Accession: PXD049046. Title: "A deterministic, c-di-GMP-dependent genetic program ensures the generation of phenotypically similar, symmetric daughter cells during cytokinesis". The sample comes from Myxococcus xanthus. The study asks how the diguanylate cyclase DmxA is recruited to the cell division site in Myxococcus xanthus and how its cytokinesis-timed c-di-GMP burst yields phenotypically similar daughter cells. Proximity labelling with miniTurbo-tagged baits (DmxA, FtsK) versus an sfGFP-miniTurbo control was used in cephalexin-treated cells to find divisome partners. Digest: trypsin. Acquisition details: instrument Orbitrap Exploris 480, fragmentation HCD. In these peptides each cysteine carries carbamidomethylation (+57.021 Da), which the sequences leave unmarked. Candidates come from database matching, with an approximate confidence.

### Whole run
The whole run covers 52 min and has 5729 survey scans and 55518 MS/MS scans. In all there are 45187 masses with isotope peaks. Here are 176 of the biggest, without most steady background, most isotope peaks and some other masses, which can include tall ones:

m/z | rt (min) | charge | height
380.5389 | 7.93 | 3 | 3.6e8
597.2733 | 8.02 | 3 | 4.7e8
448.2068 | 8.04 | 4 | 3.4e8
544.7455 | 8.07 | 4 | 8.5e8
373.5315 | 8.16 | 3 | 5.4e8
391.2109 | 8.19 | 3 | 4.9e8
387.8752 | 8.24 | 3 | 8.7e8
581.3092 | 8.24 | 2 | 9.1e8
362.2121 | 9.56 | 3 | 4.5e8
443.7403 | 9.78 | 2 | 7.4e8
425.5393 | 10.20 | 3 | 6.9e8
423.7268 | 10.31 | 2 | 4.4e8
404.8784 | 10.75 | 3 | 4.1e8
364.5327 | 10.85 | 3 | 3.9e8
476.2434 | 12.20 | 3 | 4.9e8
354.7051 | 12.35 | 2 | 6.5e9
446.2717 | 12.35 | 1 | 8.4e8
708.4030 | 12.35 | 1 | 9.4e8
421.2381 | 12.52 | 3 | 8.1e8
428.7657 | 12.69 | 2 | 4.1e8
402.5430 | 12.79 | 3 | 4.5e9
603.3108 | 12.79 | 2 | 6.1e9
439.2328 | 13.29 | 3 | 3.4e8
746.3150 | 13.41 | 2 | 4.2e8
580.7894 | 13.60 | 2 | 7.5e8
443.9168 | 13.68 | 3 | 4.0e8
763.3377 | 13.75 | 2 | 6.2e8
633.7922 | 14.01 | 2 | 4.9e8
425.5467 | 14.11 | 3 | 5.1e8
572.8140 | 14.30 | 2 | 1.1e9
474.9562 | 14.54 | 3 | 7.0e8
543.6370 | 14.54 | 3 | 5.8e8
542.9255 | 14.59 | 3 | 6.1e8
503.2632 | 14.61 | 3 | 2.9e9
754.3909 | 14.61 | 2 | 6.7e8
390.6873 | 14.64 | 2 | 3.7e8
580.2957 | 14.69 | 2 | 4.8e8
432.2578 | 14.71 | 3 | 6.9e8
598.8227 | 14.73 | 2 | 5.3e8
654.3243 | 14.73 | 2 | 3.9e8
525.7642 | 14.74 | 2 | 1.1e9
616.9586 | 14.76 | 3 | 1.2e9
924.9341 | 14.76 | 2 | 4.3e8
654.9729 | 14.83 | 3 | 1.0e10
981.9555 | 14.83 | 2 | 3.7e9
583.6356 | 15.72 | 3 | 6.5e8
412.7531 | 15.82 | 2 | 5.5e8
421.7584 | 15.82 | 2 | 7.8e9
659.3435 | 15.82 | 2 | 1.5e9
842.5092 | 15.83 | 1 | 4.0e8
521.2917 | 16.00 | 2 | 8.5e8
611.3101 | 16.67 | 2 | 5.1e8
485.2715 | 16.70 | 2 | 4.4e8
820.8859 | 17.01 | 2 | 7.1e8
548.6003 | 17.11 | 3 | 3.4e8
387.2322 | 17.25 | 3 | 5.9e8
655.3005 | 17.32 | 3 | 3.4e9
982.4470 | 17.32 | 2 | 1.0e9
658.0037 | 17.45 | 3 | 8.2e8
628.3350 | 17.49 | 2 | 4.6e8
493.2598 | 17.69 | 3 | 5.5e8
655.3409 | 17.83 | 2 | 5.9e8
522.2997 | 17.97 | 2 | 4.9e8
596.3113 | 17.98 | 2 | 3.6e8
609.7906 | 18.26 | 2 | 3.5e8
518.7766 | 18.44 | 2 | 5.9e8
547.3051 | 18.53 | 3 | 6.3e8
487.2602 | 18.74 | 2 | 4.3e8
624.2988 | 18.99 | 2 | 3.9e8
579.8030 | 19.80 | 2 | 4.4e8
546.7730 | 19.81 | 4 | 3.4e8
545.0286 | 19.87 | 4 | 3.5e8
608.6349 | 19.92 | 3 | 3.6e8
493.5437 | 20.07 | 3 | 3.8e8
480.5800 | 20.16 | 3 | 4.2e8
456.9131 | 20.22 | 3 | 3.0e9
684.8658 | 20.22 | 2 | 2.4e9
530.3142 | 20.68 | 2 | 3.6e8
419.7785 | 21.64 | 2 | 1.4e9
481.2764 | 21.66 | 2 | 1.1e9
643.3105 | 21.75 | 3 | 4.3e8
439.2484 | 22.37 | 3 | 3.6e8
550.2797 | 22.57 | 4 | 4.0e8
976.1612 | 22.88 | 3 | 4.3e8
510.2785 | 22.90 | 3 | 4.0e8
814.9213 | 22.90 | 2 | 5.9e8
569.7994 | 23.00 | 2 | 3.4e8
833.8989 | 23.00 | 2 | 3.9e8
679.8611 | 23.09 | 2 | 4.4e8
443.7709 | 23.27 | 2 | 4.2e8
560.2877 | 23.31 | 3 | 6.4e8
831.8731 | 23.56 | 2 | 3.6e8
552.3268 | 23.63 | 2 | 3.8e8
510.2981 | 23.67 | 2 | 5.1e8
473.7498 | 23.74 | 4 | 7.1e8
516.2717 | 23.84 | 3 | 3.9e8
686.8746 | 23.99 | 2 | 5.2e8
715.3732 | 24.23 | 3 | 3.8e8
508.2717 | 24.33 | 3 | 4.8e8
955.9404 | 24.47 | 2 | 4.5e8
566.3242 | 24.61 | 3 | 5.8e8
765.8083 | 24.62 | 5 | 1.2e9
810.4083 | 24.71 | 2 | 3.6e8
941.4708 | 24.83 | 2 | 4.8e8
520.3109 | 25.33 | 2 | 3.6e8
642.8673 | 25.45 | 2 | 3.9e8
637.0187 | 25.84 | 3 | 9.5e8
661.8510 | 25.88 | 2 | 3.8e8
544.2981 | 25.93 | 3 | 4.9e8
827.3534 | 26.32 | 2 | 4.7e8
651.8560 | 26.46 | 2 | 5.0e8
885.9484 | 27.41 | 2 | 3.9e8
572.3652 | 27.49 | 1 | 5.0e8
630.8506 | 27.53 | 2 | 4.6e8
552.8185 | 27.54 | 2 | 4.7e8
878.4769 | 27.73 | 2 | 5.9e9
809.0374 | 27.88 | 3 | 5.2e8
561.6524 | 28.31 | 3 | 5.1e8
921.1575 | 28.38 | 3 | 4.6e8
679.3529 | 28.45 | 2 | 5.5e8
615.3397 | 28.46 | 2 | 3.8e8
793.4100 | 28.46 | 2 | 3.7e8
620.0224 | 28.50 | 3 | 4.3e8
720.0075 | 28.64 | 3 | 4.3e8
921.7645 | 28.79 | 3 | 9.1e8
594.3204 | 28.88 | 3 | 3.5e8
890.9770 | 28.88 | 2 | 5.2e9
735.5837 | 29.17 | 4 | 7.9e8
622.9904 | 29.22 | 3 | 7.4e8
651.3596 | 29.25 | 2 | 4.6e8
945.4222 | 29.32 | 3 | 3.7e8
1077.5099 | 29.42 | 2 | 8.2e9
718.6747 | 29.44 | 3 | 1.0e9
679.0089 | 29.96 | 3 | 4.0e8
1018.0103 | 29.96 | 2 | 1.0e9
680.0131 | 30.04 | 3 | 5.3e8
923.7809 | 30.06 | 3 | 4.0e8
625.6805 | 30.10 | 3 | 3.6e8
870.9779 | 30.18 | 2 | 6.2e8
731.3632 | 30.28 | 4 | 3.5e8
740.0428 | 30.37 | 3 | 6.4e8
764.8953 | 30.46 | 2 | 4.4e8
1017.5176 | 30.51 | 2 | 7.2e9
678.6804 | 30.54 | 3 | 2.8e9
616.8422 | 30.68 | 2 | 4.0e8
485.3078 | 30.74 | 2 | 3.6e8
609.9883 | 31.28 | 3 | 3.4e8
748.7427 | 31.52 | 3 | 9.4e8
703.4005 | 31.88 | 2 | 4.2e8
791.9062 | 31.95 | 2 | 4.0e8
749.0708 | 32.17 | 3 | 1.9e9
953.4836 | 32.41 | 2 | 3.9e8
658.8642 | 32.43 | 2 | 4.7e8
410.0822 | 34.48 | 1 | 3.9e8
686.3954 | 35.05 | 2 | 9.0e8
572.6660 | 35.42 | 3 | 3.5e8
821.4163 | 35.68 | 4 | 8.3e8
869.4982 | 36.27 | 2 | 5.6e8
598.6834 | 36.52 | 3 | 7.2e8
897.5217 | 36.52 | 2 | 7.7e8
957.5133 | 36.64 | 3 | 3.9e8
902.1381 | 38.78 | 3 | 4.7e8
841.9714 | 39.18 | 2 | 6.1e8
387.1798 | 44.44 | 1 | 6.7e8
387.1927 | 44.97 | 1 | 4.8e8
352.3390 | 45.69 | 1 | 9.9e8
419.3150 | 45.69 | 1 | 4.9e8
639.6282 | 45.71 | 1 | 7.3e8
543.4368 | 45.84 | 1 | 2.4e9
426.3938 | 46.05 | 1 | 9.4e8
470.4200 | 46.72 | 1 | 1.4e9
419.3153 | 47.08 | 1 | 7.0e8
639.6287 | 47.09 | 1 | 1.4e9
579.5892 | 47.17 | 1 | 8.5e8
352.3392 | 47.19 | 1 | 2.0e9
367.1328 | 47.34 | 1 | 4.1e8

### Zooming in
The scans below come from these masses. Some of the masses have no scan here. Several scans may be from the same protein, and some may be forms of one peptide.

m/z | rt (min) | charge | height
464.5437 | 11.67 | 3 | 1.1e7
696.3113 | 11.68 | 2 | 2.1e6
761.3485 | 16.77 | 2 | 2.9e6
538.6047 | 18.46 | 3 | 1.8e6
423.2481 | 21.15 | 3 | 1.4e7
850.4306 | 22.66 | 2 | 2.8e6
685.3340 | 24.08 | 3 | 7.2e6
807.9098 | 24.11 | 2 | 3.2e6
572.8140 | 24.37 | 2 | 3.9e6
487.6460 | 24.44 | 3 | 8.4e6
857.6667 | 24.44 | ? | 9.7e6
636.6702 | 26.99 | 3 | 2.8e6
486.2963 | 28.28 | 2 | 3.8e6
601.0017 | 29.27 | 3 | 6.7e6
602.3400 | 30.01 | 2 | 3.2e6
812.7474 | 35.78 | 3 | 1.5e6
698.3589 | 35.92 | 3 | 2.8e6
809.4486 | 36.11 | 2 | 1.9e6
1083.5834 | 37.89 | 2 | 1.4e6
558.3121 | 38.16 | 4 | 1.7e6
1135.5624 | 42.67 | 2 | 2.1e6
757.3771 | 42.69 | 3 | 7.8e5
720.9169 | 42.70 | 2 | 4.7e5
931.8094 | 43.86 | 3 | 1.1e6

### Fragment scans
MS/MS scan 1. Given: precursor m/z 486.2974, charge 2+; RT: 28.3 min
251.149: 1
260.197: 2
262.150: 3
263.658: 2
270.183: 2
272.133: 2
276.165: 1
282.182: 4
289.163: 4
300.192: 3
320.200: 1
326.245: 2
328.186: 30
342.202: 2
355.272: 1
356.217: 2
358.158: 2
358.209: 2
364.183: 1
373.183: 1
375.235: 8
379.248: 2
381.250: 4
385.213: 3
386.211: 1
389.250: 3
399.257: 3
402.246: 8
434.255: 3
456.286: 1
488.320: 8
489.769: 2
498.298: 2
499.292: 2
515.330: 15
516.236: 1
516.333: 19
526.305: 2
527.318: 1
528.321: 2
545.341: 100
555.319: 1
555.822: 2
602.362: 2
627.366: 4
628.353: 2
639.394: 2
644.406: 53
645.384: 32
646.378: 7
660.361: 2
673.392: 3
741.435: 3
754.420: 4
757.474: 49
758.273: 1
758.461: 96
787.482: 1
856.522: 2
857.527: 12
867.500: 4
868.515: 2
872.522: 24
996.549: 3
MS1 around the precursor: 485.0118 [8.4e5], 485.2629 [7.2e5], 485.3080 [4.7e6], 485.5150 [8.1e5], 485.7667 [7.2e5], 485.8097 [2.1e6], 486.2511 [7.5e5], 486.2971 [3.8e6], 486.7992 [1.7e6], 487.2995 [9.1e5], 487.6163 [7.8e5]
Fragment ions:
| m/z | ion |
|---|---|
| 262.150 | y2 |
| 270.183 | internal LVG |
| 300.192 | a3 |
| 328.186 | b3 |
| 358.209 | y3-NH3 |
| 375.235 | y3 |
| 379.248 | y7++ |
| 488.320 | y4 |
| 528.321 | y5-NH3 |
| 545.341 | y5 |
| 644.406 | y6 |
| 872.522 | y8 |
Suggested sequence: VDLVGLISR (99%)
Source protein: DNA primase (dnaG, P50070)
Probable co-eluting peptide: LVLELLNR (2+, m/z 485.31): y2 289.163, b3 326.245, y3 402.246, y4 515.330, y7 856.522

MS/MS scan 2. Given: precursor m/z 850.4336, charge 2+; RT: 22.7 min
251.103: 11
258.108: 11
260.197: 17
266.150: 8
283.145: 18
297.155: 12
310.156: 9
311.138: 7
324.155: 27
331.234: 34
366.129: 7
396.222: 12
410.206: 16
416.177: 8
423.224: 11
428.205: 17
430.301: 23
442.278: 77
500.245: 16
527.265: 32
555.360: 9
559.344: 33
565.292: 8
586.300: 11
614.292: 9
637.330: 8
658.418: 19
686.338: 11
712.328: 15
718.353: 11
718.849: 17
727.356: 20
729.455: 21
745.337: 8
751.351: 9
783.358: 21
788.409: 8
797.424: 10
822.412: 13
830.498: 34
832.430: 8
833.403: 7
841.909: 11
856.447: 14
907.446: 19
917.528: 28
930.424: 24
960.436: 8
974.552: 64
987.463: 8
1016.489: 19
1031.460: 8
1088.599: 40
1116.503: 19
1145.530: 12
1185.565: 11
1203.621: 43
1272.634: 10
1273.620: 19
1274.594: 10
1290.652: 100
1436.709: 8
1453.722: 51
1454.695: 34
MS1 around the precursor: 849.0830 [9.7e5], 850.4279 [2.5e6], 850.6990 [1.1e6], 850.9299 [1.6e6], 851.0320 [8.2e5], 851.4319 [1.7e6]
Fragment ions:
| m/z | ion |
|---|---|
| 251.103 | internal YS |
| 260.197 | y2 |
| 283.145 | internal FY-CO |
| 311.138 | internal FY |
| 331.234 | y3 |
| 366.129 | internal YSD |
| 410.206 | b3 |
| 430.301 | y4 |
| 559.344 | y5 |
| 658.418 | y6 |
| 718.353 | y14-H2O++ |
| 718.849 | y14-NH3++ |
| 727.356 | y14++ |
| 729.455 | y7 |
| 830.498 | y8 |
| 841.909 | p-NH3++ |
| 917.528 | y9 |
| 974.552 | y10 |
| 1088.599 | y11 |
| 1203.621 | y12 |
| 1272.634 | y13-H2O |
| 1273.620 | y13-NH3 |
| 1290.652 | y13 |
| 1453.722 | y14 |
Suggested sequence: VFYSDNGSTAVEVAIK (99%)
Source protein: Adenosylmethionine-8-amino-7-oxononanoate aminotransferase (bioA, Q1DFH5)

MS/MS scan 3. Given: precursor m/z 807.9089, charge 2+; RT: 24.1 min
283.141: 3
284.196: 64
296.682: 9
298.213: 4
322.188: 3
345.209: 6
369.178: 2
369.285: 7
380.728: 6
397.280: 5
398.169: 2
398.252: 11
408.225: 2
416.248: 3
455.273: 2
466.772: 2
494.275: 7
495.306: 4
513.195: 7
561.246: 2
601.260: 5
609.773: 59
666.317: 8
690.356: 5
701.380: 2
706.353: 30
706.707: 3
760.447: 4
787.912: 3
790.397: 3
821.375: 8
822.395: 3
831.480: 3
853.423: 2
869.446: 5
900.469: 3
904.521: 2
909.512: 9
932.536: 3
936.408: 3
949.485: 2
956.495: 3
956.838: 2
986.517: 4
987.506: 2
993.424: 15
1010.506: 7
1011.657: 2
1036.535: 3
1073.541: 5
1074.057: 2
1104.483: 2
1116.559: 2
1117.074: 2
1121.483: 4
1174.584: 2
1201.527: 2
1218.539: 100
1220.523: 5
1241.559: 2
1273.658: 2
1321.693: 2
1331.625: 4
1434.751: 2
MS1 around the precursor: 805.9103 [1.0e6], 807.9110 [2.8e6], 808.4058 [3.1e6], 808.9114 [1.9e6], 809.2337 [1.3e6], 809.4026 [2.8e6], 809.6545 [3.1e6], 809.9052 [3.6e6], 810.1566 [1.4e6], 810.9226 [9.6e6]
Fragment ions:
| m/z | ion |
|---|---|
| 283.141 | internal PQG |
| 284.196 | b3 |
| 298.213 | internal ALL |
| 369.285 | a4 |
| 397.280 | b4 |
| 398.169 | internal PQGD |
| 494.275 | y4 |
| 513.195 | internal PQGDD |
| 561.246 | y10++ |
| 601.260 | y11-NH3++ |
| 609.773 | y11++ |
| 666.317 | y12++ |
| 706.353 | y6 |
| 821.375 | y7 |
| 936.408 | y8 |
| 993.424 | y9 |
| 1121.483 | y10 |
| 1201.527 | y11-NH3 |
| 1218.539 | y11 |
| 1331.625 | y12 |
Suggested sequence: VALLPQGDDPDTFAR (99%)
Source protein: DNA primase (dnaG, P50070)

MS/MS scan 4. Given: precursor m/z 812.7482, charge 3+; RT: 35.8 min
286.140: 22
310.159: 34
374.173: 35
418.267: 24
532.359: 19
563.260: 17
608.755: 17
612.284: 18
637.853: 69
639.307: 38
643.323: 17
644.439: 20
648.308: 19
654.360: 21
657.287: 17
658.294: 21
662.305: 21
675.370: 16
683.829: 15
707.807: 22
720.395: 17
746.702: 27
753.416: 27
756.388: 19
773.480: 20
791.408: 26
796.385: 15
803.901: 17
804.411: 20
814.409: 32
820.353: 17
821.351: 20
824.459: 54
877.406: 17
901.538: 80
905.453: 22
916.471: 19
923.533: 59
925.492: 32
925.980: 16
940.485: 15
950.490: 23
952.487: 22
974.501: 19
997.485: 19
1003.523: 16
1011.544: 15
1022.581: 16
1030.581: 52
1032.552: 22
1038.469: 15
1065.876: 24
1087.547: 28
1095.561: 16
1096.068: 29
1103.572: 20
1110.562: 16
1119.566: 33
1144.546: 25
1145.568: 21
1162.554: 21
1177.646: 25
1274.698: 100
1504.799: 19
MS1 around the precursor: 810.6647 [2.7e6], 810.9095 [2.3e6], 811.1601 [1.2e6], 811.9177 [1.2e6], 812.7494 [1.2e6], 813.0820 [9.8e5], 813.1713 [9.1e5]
Fragment ions:
| m/z | ion |
|---|---|
| 286.140 | b3 |
| 374.173 | internal PFE |
| 418.267 | y4 |
| 637.853 | y12++ |
| 644.439 | y6 |
| 657.287 | b8 |
| 773.480 | y7 |
| 820.353 | b9 |
| 901.538 | y9 |
| 974.501 | y18-H2O++ |
| 1030.581 | y10 |
| 1144.546 | b12-H2O |
| 1162.554 | b12 |
| 1177.646 | y11 |
| 1274.698 | y12 |
Suggested sequence: GLDGGADAYLTQPFEGAELIATVK (90%)
Source protein: histidine kinase (BHS09_01105, A0AAE6FV76)

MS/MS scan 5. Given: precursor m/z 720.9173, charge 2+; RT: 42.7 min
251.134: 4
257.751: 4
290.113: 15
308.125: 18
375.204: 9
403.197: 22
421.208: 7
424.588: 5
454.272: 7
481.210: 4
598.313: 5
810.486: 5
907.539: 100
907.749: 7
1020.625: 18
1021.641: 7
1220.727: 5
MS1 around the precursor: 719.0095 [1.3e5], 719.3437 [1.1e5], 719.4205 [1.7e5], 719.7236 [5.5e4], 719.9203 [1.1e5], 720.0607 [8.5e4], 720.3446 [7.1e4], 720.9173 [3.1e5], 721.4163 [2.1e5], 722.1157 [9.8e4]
Fragment ions:
| m/z | ion |
|---|---|
| 290.113 | b3-H2O |
| 308.125 | b3 |
| 403.197 | b4-H2O |
| 421.208 | b4 |
| 454.272 | y7++ |
| 810.486 | y6 |
| 907.539 | y7 |
| 1020.625 | y8 |
| 1220.727 | y10 |
Suggested sequence: GYSIIPLVLYFR (90%)
Source protein: SsrA-binding protein (smpB, Q1DAN7)

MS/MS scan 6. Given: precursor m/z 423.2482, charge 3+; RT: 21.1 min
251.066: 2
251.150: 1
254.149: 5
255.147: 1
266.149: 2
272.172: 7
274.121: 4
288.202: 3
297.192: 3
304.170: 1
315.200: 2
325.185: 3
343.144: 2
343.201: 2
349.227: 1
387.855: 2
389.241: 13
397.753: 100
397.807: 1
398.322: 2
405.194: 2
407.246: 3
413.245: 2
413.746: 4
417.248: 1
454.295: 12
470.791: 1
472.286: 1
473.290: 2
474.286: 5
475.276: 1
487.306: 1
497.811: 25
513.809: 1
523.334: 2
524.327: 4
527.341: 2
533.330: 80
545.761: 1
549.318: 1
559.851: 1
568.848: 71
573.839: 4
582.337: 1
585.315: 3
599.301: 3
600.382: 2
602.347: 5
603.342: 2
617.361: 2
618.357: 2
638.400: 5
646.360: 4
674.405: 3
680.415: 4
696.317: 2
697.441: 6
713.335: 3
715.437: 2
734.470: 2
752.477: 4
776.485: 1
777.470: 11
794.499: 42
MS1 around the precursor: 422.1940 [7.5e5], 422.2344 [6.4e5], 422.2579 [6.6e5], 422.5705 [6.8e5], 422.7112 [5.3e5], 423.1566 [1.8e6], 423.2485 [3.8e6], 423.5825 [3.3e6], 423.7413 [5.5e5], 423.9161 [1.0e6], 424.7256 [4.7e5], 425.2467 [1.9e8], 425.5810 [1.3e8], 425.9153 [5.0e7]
Fragment ions:
| m/z | ion |
|---|---|
| 255.147 | y2-NH3 |
| 272.172 | y2 |
| 274.121 | b3 |
| 343.144 | b4-H2O |
| 349.227 | y6++ |
| 389.241 | y7-NH3++ |
| 397.753 | y7++ |
| 417.248 | p-H2O+++ |
| 454.295 | y8++ |
| 497.811 | y9++ |
| 523.334 | internal PGLVR |
| 524.327 | y10-H2O++ |
| 527.341 | y4 |
| 533.330 | y10++ |
| 568.848 | y11++ |
| 680.415 | y6-NH3 |
| 697.441 | y6 |
| 777.470 | y7-NH3 |
| 794.499 | y7 |
Suggested sequence: MAASIPGLVRPR (99%)
Source protein: Adenosylmethionine-8-amino-7-oxononanoate aminotransferase (bioA, Q1DFH5)

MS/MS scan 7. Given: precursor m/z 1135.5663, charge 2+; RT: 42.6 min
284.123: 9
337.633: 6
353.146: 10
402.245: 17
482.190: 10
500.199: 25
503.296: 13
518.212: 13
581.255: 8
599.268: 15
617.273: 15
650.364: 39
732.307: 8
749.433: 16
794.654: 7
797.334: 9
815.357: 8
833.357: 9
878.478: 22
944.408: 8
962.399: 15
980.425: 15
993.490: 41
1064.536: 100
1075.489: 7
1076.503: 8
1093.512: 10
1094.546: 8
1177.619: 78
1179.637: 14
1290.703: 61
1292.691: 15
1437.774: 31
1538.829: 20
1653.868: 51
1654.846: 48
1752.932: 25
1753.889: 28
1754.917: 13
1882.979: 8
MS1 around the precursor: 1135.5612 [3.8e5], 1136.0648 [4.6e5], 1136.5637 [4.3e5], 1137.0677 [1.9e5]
Fragment ions:
| m/z | ion |
|---|---|
| 284.123 | b3-H2O |
| 402.245 | y4 |
| 500.199 | b5-H2O |
| 503.296 | y5 |
| 518.212 | b5 |
| 599.268 | b6-H2O |
| 617.273 | b6 |
| 650.364 | y6 |
| 732.307 | b7 |
| 749.433 | y7 |
| 815.357 | b8-H2O |
| 833.357 | b8 |
| 878.478 | y8 |
| 962.399 | b9-H2O |
| 980.425 | b9 |
| 993.490 | y9 |
| 1064.536 | y10 |
| 1075.489 | b10-H2O |
| 1093.512 | b10 |
| 1177.619 | y11 |
| 1290.703 | y12 |
| 1437.774 | y13 |
| 1538.829 | y14 |
| 1653.868 | y15 |
| 1752.932 | y16 |
Suggested sequence: EATSEVDTFLIADEVFTGLGR (99%)
Source protein: Adenosylmethionine-8-amino-7-oxononanoate aminotransferase (bioA, Q1DFH5)

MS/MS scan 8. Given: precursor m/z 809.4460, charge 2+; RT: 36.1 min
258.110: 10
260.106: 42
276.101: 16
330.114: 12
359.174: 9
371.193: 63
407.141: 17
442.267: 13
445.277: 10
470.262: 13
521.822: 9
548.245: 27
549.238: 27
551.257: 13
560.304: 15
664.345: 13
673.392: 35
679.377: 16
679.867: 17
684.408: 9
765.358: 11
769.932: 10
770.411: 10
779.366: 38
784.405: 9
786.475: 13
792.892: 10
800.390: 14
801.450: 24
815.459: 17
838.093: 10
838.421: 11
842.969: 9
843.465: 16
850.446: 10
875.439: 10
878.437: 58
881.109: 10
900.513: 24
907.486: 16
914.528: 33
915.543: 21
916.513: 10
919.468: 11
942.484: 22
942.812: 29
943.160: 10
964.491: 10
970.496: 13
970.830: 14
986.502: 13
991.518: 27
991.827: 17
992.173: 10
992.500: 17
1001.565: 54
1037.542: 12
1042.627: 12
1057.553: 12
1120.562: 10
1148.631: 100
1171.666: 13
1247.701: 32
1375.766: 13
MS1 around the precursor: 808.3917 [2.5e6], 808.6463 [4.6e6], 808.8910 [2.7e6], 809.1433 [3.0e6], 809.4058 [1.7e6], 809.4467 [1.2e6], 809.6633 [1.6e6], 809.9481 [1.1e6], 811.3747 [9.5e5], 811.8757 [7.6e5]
Fragment ions:
| m/z | ion |
|---|---|
| 371.193 | b3 |
| 442.267 | a4 |
| 445.277 | y4 |
| 470.262 | b4 |
| 560.304 | y5 |
| 673.392 | y6 |
| 679.377 | y12-H2O++ |
| 679.867 | y12-NH3++ |
| 786.475 | y7 |
| 900.513 | y8 |
| 1001.565 | y9 |
| 1148.631 | y10 |
| 1247.701 | y11 |
| 1375.766 | y12 |
Suggested sequence: LEQVFTNLLDNAIK (99%)
Source protein: histidine kinase (BHS09_01105, A0AAE6FV76)
Probable co-eluting peptide: MQM[Oxidation]ALESVDHTAASIEEEAEKIQANELVK (4+, m/z 808.39): b2 260.106, b3 407.141, y7 801.450, y8 914.528, y9 1042.627, y10 1171.666

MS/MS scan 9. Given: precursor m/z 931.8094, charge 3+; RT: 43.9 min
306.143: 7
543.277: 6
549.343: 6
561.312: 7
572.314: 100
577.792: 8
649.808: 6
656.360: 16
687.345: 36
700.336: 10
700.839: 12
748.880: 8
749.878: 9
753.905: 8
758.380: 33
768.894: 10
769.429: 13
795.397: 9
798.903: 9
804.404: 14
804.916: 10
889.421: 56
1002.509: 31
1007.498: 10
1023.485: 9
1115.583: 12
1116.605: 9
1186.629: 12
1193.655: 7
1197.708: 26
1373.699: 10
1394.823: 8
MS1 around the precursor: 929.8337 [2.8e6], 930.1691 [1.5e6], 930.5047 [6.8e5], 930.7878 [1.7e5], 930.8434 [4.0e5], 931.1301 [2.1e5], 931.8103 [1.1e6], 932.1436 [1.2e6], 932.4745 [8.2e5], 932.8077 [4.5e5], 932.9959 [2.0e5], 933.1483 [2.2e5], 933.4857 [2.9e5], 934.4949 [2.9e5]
Fragment ions:
| m/z | ion |
|---|---|
| 306.143 | internal YAA |
| 572.314 | y6 |
| 656.360 | b6 |
| 687.345 | y7 |
| 758.380 | y8 |
| 889.421 | y9 |
| 1002.509 | y10 |
| 1115.583 | y11 |
| 1186.629 | y12 |
| 1373.699 | b13 |
Suggested sequence: LIQETALSSLGMEYAALLMADPGATAR (90%)
Source protein: Uncharacterized protein (MXAN_0120, Q1DG20)

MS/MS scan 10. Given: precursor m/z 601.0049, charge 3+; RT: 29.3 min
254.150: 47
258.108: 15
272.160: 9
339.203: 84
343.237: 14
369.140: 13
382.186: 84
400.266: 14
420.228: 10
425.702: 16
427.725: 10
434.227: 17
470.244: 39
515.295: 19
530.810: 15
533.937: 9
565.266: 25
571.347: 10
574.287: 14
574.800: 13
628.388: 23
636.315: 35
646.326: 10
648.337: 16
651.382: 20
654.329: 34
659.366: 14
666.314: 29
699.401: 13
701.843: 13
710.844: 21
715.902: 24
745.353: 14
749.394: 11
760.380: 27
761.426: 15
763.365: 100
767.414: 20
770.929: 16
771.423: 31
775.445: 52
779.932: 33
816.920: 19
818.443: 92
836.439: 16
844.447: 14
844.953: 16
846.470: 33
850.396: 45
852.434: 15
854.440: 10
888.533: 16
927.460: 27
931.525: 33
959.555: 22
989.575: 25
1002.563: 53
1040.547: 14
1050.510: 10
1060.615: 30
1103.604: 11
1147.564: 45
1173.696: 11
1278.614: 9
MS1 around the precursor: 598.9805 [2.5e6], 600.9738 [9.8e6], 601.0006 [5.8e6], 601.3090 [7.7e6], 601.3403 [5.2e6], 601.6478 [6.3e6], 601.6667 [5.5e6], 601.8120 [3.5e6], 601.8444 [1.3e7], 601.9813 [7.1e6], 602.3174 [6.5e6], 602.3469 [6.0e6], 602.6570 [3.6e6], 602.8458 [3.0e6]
Fragment ions:
| m/z | ion |
|---|---|
| 258.108 | internal EGA |
| 400.266 | y3 |
| 515.295 | y4 |
| 530.810 | y9++ |
| 651.382 | y12++ |
| 715.902 | y13++ |
| 770.929 | y14-H2O++ |
| 771.423 | y14-NH3++ |
| 775.445 | y6 |
| 779.932 | y14++ |
| 844.447 | y15++ |
| 844.953 | y15++ isotope |
| 888.533 | y7 |
| 989.575 | y8 |
| 1060.615 | y9 |
| 1173.696 | y10 |
Suggested sequence: LEQEGAIATLFIDRPK (90%)
Source protein: Enoyl-CoA hydratase (BHS09_18735, A0A4Y6DNI2)
Probable co-eluting peptide: AIPIQMPSLSPTMTEGK (3+, m/z 600.97): y4 434.227, y5 565.266, y6 666.314, y7 763.365, y8 850.396, y10 1050.510, y11 1147.564, y12 1278.614

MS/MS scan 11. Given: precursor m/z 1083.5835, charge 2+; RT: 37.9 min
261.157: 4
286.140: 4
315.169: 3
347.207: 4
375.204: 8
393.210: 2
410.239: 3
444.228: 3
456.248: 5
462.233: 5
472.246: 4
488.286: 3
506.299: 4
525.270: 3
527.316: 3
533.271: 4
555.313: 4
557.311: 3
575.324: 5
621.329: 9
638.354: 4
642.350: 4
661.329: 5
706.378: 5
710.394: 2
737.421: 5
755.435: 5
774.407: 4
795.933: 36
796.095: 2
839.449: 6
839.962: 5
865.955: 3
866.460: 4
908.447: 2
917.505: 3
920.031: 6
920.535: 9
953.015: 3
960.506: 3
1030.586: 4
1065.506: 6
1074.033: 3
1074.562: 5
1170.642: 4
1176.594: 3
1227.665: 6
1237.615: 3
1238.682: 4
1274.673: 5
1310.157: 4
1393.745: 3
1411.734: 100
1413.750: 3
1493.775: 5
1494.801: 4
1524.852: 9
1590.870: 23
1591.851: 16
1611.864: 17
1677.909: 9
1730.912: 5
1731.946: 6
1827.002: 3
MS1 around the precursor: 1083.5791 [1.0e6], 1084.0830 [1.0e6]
Fragment ions:
| m/z | ion |
|---|---|
| 286.140 | internal GLD |
| 347.207 | y3 |
| 444.228 | y4-H2O |
| 456.248 | b5 |
| 462.233 | y4 |
| 533.271 | y5 |
| 555.313 | b6 |
| 642.350 | b7 |
| 661.329 | y6 |
| 706.378 | y13++ |
| 737.421 | b8-H2O |
| 755.435 | b8 |
| 774.407 | y7 |
| 960.506 | y8 |
| 1170.642 | y10 |
| 1227.665 | y11 |
| 1393.745 | y13-H2O |
| 1411.734 | y13 |
| 1524.852 | y14 |
| 1611.864 | y15 |
Suggested sequence: GLGLDVSLPSGPLWLQADATR (99%)
Source protein: histidine kinase (BHS09_01105, A0AAE6FV76)

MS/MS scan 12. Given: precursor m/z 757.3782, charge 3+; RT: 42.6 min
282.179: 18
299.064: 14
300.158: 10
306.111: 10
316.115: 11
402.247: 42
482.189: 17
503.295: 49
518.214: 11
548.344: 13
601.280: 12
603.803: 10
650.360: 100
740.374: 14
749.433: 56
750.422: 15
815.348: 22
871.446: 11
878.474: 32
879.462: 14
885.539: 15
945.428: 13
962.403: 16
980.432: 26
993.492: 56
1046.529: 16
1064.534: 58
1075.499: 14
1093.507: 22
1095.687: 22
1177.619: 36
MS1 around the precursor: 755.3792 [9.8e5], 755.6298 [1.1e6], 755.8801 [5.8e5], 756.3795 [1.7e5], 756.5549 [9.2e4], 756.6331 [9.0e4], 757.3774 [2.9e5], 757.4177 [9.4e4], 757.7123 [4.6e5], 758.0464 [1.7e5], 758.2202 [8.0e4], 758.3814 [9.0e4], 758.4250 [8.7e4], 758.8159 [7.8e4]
Same neutral mass as scan 7, at another charge and at about the same time. Shared peaks include that scan's y4, y5, y6, y7, y8, y9, y10 and y11.
Fragment ions:
| m/z | ion |
|---|---|
| 300.158 | internal IAD |
| 316.115 | internal ADE |
| 402.247 | y4 |
| 503.295 | y5 |
| 518.214 | b5 |
| 650.360 | y6 |
| 749.433 | y7 |
| 815.348 | b8-H2O |
| 878.474 | y8 |
| 962.403 | b9-H2O |
| 980.432 | b9 |
| 993.492 | y9 |
| 1046.529 | y10-H2O |
| 1064.534 | y10 |
| 1075.499 | b10-H2O |
| 1093.507 | b10 |
| 1177.619 | y11 |
Suggested sequence: EATSEVDTFLIADEVFTGLGR (99%)
Source protein: Adenosylmethionine-8-amino-7-oxononanoate aminotransferase (bioA, Q1DFH5)

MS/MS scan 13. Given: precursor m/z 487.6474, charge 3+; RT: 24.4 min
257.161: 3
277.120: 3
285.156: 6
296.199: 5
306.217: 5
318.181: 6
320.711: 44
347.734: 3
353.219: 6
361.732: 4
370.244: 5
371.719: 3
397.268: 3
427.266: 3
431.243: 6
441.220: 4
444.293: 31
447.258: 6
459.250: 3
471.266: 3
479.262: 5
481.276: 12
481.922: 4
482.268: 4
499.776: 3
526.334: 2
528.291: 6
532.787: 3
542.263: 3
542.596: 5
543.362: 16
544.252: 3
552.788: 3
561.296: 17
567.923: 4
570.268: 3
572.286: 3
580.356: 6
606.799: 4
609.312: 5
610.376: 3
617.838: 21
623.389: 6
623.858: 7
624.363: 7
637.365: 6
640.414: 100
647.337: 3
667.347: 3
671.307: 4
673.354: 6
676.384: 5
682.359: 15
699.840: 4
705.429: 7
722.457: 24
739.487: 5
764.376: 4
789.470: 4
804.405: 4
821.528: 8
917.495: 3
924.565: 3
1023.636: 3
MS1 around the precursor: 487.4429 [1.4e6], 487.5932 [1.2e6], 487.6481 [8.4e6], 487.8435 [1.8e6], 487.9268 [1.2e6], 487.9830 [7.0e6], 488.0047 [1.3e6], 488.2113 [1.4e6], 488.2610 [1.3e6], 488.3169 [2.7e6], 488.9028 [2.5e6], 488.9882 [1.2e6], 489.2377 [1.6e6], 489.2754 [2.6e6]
Fragment ions:
| m/z | ion |
|---|---|
| 257.161 | y2-NH3 |
| 285.156 | internal VGQ |
| 296.199 | internal PVV |
| 320.711 | y6++ |
| 353.219 | b7-NH3++ |
| 361.732 | b7++ |
| 370.244 | y7++ |
| 427.266 | y4-NH3 |
| 444.293 | y4 |
| 481.276 | internal PVVGQ |
| 526.334 | y5-NH3 |
| 543.362 | y5 |
| 610.376 | y12++ |
| 623.389 | y6-NH3 |
| 640.414 | y6 |
| 705.429 | b7-NH3 |
| 722.457 | b7 |
| 739.487 | y7 |
| 821.528 | b8 |
| 924.565 | y9 |
| 1023.636 | y10 |
Suggested sequence: LKPVVGQVPVGLVR (99%)
Source protein: DNA primase (dnaG, P50070)

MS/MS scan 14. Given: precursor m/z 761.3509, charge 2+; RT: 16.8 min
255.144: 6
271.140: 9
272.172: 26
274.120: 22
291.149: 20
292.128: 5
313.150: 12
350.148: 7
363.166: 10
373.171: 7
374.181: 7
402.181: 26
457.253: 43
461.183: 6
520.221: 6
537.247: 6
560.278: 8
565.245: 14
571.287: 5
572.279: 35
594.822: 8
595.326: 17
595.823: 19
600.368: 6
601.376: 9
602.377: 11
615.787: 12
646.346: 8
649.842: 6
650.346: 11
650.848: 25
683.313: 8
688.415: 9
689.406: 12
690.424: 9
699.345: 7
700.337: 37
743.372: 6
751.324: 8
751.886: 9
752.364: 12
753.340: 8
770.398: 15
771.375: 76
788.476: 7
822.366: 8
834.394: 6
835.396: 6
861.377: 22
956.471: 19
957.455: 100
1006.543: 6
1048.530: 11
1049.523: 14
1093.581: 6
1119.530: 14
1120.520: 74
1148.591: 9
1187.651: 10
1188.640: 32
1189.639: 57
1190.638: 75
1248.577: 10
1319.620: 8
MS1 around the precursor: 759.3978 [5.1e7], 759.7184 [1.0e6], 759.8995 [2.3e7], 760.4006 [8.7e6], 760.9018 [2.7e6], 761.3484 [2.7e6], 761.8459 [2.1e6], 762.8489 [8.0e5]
Fragment ions:
| m/z | ion |
|---|---|
| 255.144 | y2-NH3 |
| 271.140 | internal AAQ |
| 272.172 | y2 |
| 274.120 | b3 |
| 292.128 | internal QY |
| 350.148 | internal YW |
| 363.166 | internal AQY |
| 402.181 | b4 |
| 457.253 | y4 |
| 537.247 | a5 |
| 565.245 | b5 |
| 572.279 | y5 |
| 683.313 | y6-NH3 |
| 700.337 | y6 |
| 751.324 | b6 |
| 771.375 | y7 |
| 822.366 | b7 |
| 957.455 | y8 |
| 1120.520 | y9 |
| 1248.577 | y10 |
| 1319.620 | y11 |
Suggested sequence: MAAQYWAQN[Deamidated]GQPR (99%)
Source protein: Adenosylmethionine-8-amino-7-oxononanoate aminotransferase (bioA, Q1DFH5)

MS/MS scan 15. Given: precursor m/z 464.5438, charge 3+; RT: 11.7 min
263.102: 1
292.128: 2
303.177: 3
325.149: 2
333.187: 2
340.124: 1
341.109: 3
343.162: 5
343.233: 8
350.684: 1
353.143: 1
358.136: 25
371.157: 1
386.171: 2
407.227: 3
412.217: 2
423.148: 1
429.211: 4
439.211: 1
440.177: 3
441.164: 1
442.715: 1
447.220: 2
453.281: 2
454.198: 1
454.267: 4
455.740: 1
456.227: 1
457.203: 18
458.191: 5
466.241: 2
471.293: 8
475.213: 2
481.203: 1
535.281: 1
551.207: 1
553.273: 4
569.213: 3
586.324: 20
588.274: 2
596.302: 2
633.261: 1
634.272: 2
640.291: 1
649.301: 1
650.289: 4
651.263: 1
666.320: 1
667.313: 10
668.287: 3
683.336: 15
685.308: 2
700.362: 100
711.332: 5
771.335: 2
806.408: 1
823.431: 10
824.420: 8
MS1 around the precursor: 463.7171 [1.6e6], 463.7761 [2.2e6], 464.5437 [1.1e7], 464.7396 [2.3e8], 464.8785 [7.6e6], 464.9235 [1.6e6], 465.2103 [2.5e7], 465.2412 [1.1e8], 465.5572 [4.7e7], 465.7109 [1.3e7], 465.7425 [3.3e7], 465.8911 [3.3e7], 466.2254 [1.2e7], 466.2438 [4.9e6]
Fragment ions:
| m/z | ion |
|---|---|
| 333.187 | y3 |
| 386.171 | y7++ |
| 442.715 | y8++ |
| 588.274 | y11++ |
| 634.272 | y6 |
| 771.335 | y7 |
Suggested sequence: SEGAYLHDADGTR (90%)
Source protein: Adenosylmethionine-8-amino-7-oxononanoate aminotransferase (bioA, Q1DFH5)
Probable co-eluting peptide: DLNDQVPK (2+, m/z 464.74): b3 343.162, y3 343.233, y4 471.293, b6 685.308, y6 700.362

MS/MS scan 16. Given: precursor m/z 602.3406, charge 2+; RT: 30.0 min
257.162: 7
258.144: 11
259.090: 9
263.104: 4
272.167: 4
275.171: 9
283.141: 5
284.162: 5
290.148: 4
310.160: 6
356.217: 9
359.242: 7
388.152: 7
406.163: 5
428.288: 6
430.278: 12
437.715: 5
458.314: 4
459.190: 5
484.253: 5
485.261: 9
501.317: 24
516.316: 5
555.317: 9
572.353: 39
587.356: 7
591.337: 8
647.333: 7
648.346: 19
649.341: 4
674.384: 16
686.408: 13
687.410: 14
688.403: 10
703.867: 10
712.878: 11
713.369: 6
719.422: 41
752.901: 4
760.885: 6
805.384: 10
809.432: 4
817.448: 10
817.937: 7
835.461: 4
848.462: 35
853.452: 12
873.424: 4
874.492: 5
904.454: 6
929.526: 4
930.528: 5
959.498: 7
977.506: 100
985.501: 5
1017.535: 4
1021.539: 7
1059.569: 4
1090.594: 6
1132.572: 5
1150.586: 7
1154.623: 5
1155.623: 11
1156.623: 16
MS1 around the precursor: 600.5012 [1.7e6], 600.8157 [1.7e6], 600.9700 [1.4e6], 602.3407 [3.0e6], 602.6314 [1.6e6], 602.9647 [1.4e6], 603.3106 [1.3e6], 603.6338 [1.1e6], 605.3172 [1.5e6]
Fragment ions:
| m/z | ion |
|---|---|
| 356.217 | b3 |
| 359.242 | y3 |
| 388.152 | internal EEF-H2O |
| 406.163 | internal EEF |
| 430.278 | y4 |
| 485.261 | b4 |
| 501.317 | y5 |
| 572.353 | y6 |
| 719.422 | y7 |
| 848.462 | y8 |
| 959.498 | y9-H2O |
| 977.506 | y9 |
| 1090.594 | y10 |
Suggested sequence: LIEEFAAALAR (99%)
Source protein: Uncharacterized protein (MXAN_0120, Q1DG20)

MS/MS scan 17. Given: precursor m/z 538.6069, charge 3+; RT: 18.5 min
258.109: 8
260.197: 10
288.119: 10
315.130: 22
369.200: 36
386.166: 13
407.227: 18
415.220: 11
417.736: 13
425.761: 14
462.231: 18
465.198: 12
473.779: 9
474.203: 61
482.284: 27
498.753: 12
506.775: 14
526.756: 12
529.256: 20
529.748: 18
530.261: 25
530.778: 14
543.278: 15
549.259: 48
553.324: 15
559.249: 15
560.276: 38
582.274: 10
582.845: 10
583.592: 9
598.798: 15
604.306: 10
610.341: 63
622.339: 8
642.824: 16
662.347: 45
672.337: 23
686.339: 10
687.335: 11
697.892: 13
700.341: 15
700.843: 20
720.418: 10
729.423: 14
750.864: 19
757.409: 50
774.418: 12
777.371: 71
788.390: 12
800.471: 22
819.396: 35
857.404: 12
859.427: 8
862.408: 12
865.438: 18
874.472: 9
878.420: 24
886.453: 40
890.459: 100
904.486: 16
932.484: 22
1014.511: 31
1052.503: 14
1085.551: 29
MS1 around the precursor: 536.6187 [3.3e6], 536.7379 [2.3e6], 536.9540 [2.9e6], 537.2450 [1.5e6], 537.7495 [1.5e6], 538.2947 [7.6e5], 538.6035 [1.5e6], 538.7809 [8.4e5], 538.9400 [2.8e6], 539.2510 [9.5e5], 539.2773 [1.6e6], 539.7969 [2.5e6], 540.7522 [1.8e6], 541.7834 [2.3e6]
Fragment ions:
| m/z | ion |
|---|---|
| 288.119 | internal TDA |
| 315.130 | internal DAQ |
| 369.200 | y3 |
| 386.166 | internal DAQA |
| 482.284 | y4 |
| 498.753 | y9-H2O++ |
| 529.256 | b5 |
| 543.278 | y10++ |
| 553.324 | y5 |
| 598.798 | y11-NH3++ |
| 610.341 | y6 |
| 642.824 | y12++ |
| 700.341 | y13++ |
| 700.843 | y13++ isotope |
| 750.864 | y14++ |
| 757.409 | y7 |
| 857.404 | b8 |
| 886.453 | y8 |
| 1014.511 | y9 |
| 1085.551 | y10 |
Suggested sequence: LTDAQAQEFGALGHR (99%)
Source protein: Enoyl-CoA hydratase (BHS09_18735, A0A4Y6DNI2)

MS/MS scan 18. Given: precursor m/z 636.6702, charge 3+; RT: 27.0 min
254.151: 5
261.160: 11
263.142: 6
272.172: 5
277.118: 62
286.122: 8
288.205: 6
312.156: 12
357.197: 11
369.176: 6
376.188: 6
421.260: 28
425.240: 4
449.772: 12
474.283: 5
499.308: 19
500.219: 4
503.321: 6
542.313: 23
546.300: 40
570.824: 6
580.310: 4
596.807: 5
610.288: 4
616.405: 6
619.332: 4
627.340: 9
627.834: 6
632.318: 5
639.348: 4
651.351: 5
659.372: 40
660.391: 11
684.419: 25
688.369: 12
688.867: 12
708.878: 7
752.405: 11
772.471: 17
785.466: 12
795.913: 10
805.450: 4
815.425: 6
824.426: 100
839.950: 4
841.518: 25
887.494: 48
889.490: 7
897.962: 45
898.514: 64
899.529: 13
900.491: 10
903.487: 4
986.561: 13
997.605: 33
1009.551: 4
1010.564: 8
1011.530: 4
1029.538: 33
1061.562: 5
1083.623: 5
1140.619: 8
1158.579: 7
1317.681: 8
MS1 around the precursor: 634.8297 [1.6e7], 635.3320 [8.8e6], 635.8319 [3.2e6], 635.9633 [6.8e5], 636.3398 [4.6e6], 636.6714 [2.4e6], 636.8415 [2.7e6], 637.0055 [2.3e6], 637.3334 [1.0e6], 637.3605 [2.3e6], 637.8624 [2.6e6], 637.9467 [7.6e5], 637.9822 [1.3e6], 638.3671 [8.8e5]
Fragment ions:
| m/z | ion |
|---|---|
| 261.160 | b2 |
| 580.310 | y4 |
| 651.351 | y5 |
| 688.369 | y12++ |
| 688.867 | y12++ isotope |
| 752.405 | y13++ |
| 795.913 | y14++ |
| 815.425 | y15-H2O++ |
| 824.426 | y15++ |
| 897.962 | y16++ |
| 1061.562 | y9 |
Suggested sequence: IFGSQTGRPALEAYIER (99%)
Source protein: Glutathione S-transferase family protein (HNV28_32630, A0A7Y4MUS7)
Probable co-eluting peptide: FEVGPQLTAALK (2+, m/z 637.36): b2 277.118, b3 376.188, y5 503.321, y6 616.405, y8 841.518, y10 997.605

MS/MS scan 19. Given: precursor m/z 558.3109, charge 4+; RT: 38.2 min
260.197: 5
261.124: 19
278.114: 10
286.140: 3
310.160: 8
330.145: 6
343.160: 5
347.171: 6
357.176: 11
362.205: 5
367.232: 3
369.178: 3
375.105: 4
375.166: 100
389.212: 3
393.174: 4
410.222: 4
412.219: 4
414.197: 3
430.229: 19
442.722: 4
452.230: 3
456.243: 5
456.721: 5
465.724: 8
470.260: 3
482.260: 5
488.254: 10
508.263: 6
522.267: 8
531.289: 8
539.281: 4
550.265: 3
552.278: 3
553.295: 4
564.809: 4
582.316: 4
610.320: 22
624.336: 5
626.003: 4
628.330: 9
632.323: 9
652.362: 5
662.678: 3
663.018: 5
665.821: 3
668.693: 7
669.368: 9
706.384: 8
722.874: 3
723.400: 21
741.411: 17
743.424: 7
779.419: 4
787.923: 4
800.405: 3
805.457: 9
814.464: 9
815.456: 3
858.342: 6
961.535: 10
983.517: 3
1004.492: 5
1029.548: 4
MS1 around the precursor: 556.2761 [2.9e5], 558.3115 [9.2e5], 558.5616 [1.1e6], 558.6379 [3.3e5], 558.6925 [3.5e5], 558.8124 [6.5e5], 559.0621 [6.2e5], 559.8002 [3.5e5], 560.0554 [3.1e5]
Fragment ions:
| m/z | ion |
|---|---|
| 412.219 | y4-H2O |
| 430.229 | y4 |
| 668.693 | y19+++ |
| 706.384 | y20+++ |
| 743.424 | y7 |
| 787.923 | b15++ |
| 805.457 | y15++ |
| 814.464 | y8 |
| 961.535 | y9 |
Suggested sequence: LLEGAHPLTSHLFASLLPEGK (90%)
Source protein: DNA primase (dnaG, P50070)

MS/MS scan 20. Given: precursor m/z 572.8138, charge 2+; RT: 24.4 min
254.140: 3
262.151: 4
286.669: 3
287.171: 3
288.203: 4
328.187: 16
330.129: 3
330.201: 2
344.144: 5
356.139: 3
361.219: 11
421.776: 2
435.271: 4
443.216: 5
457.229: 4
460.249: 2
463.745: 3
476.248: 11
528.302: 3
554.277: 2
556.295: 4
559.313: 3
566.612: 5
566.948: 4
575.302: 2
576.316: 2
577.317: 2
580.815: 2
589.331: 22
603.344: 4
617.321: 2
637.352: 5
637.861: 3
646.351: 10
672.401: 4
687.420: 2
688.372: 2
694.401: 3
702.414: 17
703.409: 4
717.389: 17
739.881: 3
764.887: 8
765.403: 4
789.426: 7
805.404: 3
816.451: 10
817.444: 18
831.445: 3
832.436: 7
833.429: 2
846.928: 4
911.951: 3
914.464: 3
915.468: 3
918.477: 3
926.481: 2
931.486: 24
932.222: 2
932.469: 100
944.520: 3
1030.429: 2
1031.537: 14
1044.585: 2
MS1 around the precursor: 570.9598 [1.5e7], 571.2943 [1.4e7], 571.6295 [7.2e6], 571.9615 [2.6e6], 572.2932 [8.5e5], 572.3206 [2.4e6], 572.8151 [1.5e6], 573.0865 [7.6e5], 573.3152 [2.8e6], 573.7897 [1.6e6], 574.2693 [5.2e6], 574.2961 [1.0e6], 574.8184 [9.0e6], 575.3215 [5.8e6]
Fragment ions:
| m/z | ion |
|---|---|
| 262.151 | y2 |
| 328.187 | b3 |
| 330.129 | internal VDD |
| 344.144 | internal DDL |
| 361.219 | y3 |
| 443.216 | b4 |
| 457.229 | internal DDLL |
| 476.248 | y4 |
| 528.302 | a5 |
| 556.295 | b5 |
| 589.331 | y5 |
| 702.414 | y6 |
| 817.444 | y7 |
| 914.464 | y8-H2O |
| 915.468 | y8-H2O isotope |
| 932.469 | y8 |
| 1031.537 | y9 |
Suggested sequence: LVDDLLDVSR (99%)
Source protein: histidine kinase (BHS09_01105, A0AAE6FV76)

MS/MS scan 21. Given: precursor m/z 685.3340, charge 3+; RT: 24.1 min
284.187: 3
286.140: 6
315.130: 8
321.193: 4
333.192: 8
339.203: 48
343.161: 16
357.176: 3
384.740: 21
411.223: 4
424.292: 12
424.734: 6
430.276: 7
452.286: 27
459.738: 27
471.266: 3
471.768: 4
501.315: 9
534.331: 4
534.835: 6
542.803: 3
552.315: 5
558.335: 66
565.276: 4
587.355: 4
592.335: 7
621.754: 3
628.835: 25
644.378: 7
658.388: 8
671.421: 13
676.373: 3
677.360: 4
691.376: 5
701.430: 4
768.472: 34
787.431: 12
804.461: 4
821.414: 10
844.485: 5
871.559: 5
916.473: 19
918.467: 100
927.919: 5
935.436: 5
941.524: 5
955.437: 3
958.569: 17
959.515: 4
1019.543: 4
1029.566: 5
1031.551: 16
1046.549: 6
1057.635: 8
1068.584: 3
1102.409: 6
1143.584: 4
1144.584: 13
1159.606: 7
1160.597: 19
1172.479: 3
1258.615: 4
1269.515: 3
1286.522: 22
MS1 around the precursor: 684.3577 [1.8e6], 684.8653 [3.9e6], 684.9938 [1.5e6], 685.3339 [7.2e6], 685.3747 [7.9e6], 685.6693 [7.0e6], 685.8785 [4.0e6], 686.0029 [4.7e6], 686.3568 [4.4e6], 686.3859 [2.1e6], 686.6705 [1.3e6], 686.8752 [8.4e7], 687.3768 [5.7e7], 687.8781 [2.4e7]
Fragment ions:
| m/z | ion |
|---|---|
| 339.203 | internal PLGA |
| 384.740 | y8++ |
| 430.276 | y4 |
| 501.315 | y5 |
| 558.335 | y6 |
| 671.421 | y7 |
| 768.472 | y8 |
| 935.436 | y17++ |
| 955.437 | b8 |
| 1172.479 | b10 |
| 1269.515 | b11-NH3 |
| 1286.522 | b11 |
Suggested sequence: ALYYGHSYCGNPLGAAIAR (90%)
Source protein: Adenosylmethionine-8-amino-7-oxononanoate aminotransferase (bioA, Q1DFH5)
Probable co-eluting peptide: ADVAAHITGTVWK (2+, m/z 684.87): b3 286.140, y2 333.192, b4 357.176, b6 565.276, y6 691.376, y7 804.461, y8 941.524

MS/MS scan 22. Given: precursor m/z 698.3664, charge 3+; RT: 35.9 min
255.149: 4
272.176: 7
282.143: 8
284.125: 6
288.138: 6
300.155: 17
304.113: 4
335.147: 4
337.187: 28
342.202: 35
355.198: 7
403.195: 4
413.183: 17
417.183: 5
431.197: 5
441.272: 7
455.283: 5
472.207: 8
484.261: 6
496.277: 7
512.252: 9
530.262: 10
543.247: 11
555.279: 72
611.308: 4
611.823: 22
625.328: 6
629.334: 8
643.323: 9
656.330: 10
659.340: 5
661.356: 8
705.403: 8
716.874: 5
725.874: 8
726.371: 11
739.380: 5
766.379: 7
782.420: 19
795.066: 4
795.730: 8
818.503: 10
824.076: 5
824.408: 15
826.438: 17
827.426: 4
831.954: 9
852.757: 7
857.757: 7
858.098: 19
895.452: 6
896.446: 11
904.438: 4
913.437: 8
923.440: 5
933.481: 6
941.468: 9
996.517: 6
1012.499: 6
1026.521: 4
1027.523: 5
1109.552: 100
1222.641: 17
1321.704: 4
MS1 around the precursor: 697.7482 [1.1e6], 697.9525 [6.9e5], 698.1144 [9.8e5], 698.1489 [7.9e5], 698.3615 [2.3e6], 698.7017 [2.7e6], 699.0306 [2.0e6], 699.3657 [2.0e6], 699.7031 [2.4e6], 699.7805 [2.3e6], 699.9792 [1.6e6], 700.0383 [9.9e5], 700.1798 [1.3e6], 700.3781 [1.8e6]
Fragment ions:
| m/z | ion |
|---|---|
| 282.143 | b3-H2O |
| 284.125 | internal PAD |
| 288.138 | internal GMV |
| 300.155 | b3 |
| 335.147 | y2 |
| 342.202 | internal VLE |
| 413.183 | b4-H2O |
| 431.197 | b4 |
| 441.272 | internal VLEV |
| 455.283 | internal LEVL |
| 472.207 | y3 |
| 512.252 | b5-H2O |
| 530.262 | b5 |
| 543.247 | y4 |
| 555.279 | y10++ |
| 611.823 | y11++ |
| 656.330 | y5 |
| 661.356 | y12++ |
| 716.874 | y13-H2O++ |
| 725.874 | y13++ |
| 726.371 | y13++ isotope |
| 782.420 | y14++ |
| 826.438 | y7 |
| 831.954 | y15++ |
| 923.440 | y8-H2O |
| 941.468 | y8 |
| 1012.499 | y9 |
| 1109.552 | y10 |
| 1222.641 | y11 |
| 1321.704 | y12 |
Suggested sequence: EIGMVLEVLPADGLLAHCR (99%)
Source protein: Enoyl-CoA hydratase (BHS09_18735, A0A4Y6DNI2)

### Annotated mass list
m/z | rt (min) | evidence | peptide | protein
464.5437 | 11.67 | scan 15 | SEGAYLHDADGTR | bioA
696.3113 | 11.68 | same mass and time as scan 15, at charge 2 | SEGAYLHDADGTR | bioA
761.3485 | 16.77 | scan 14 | MAAQYWAQN[Deamidated]GQPR | bioA
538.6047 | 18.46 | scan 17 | LTDAQAQEFGALGHR | Enoyl-CoA hydratase (A0A4Y6DNI2)
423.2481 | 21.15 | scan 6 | MAASIPGLVRPR | bioA
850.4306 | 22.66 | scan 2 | VFYSDNGSTAVEVAIK | bioA
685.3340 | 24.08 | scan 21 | ALYYGHSYCGNPLGAAIAR | bioA
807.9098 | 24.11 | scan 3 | VALLPQGDDPDTFAR | dnaG
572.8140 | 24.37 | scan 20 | LVDDLLDVSR | histidine kinase (A0AAE6FV76)
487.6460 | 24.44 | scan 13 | LKPVVGQVPVGLVR | dnaG
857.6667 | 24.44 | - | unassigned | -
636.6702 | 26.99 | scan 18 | IFGSQTGRPALEAYIER | Glutathione S-transferase family protein (A0A7Y4MUS7)
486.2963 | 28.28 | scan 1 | VDLVGLISR | dnaG
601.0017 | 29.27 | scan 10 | LEQEGAIATLFIDRPK | Enoyl-CoA hydratase (A0A4Y6DNI2)
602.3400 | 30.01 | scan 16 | LIEEFAAALAR | Uncharacterized protein (Q1DG20)
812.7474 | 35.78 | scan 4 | GLDGGADAYLTQPFEGAELIATVK | histidine kinase (A0AAE6FV76)
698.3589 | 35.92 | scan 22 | EIGMVLEVLPADGLLAHCR | Enoyl-CoA hydratase (A0A4Y6DNI2)
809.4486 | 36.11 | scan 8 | LEQVFTNLLDNAIK | histidine kinase (A0AAE6FV76)
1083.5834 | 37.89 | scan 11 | GLGLDVSLPSGPLWLQADATR | histidine kinase (A0AAE6FV76)
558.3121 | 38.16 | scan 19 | LLEGAHPLTSHLFASLLPEGK | dnaG
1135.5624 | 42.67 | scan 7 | EATSEVDTFLIADEVFTGLGR | bioA
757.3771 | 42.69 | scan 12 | EATSEVDTFLIADEVFTGLGR | bioA
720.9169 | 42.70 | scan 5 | GYSIIPLVLYFR | smpB
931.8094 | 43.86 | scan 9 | LIQETALSSLGMEYAALLMADPGATAR | Uncharacterized protein (Q1DG20)

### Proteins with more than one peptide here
- Scans 1, 3, 13 and 19: 4 peptides of DNA primase (dnaG, P50070). These scans cover residues 17-25, 332-346, 356-376 and 390-403 of its 606 residues.
- Scans 2, 6, 7, 12, 14, 15 and 21: 6 peptides of Adenosylmethionine-8-amino-7-oxononanoate aminotransferase (bioA, Q1DFH5). These scans cover residues 36-48, 120-148, 244-264, 314-332 and 361-372 of its 443 residues.
- Scans 4, 8, 11 and 20: 4 peptides of histidine kinase (BHS09_01105, A0AAE6FV76). These scans cover residues 99-122, 200-209 and 243-277 of its 508 residues.
- Scans 9 and 16: 2 peptides of Uncharacterized protein (MXAN_0120, Q1DG20). These scans cover residues 11-21 and 37-63 of its 136 residues.
- Scans 10, 17 and 22: 3 peptides of Enoyl-CoA hydratase (BHS09_18735, A0A4Y6DNI2). These scans cover residues 8-23, 72-86 and 173-191 of its 258 residues.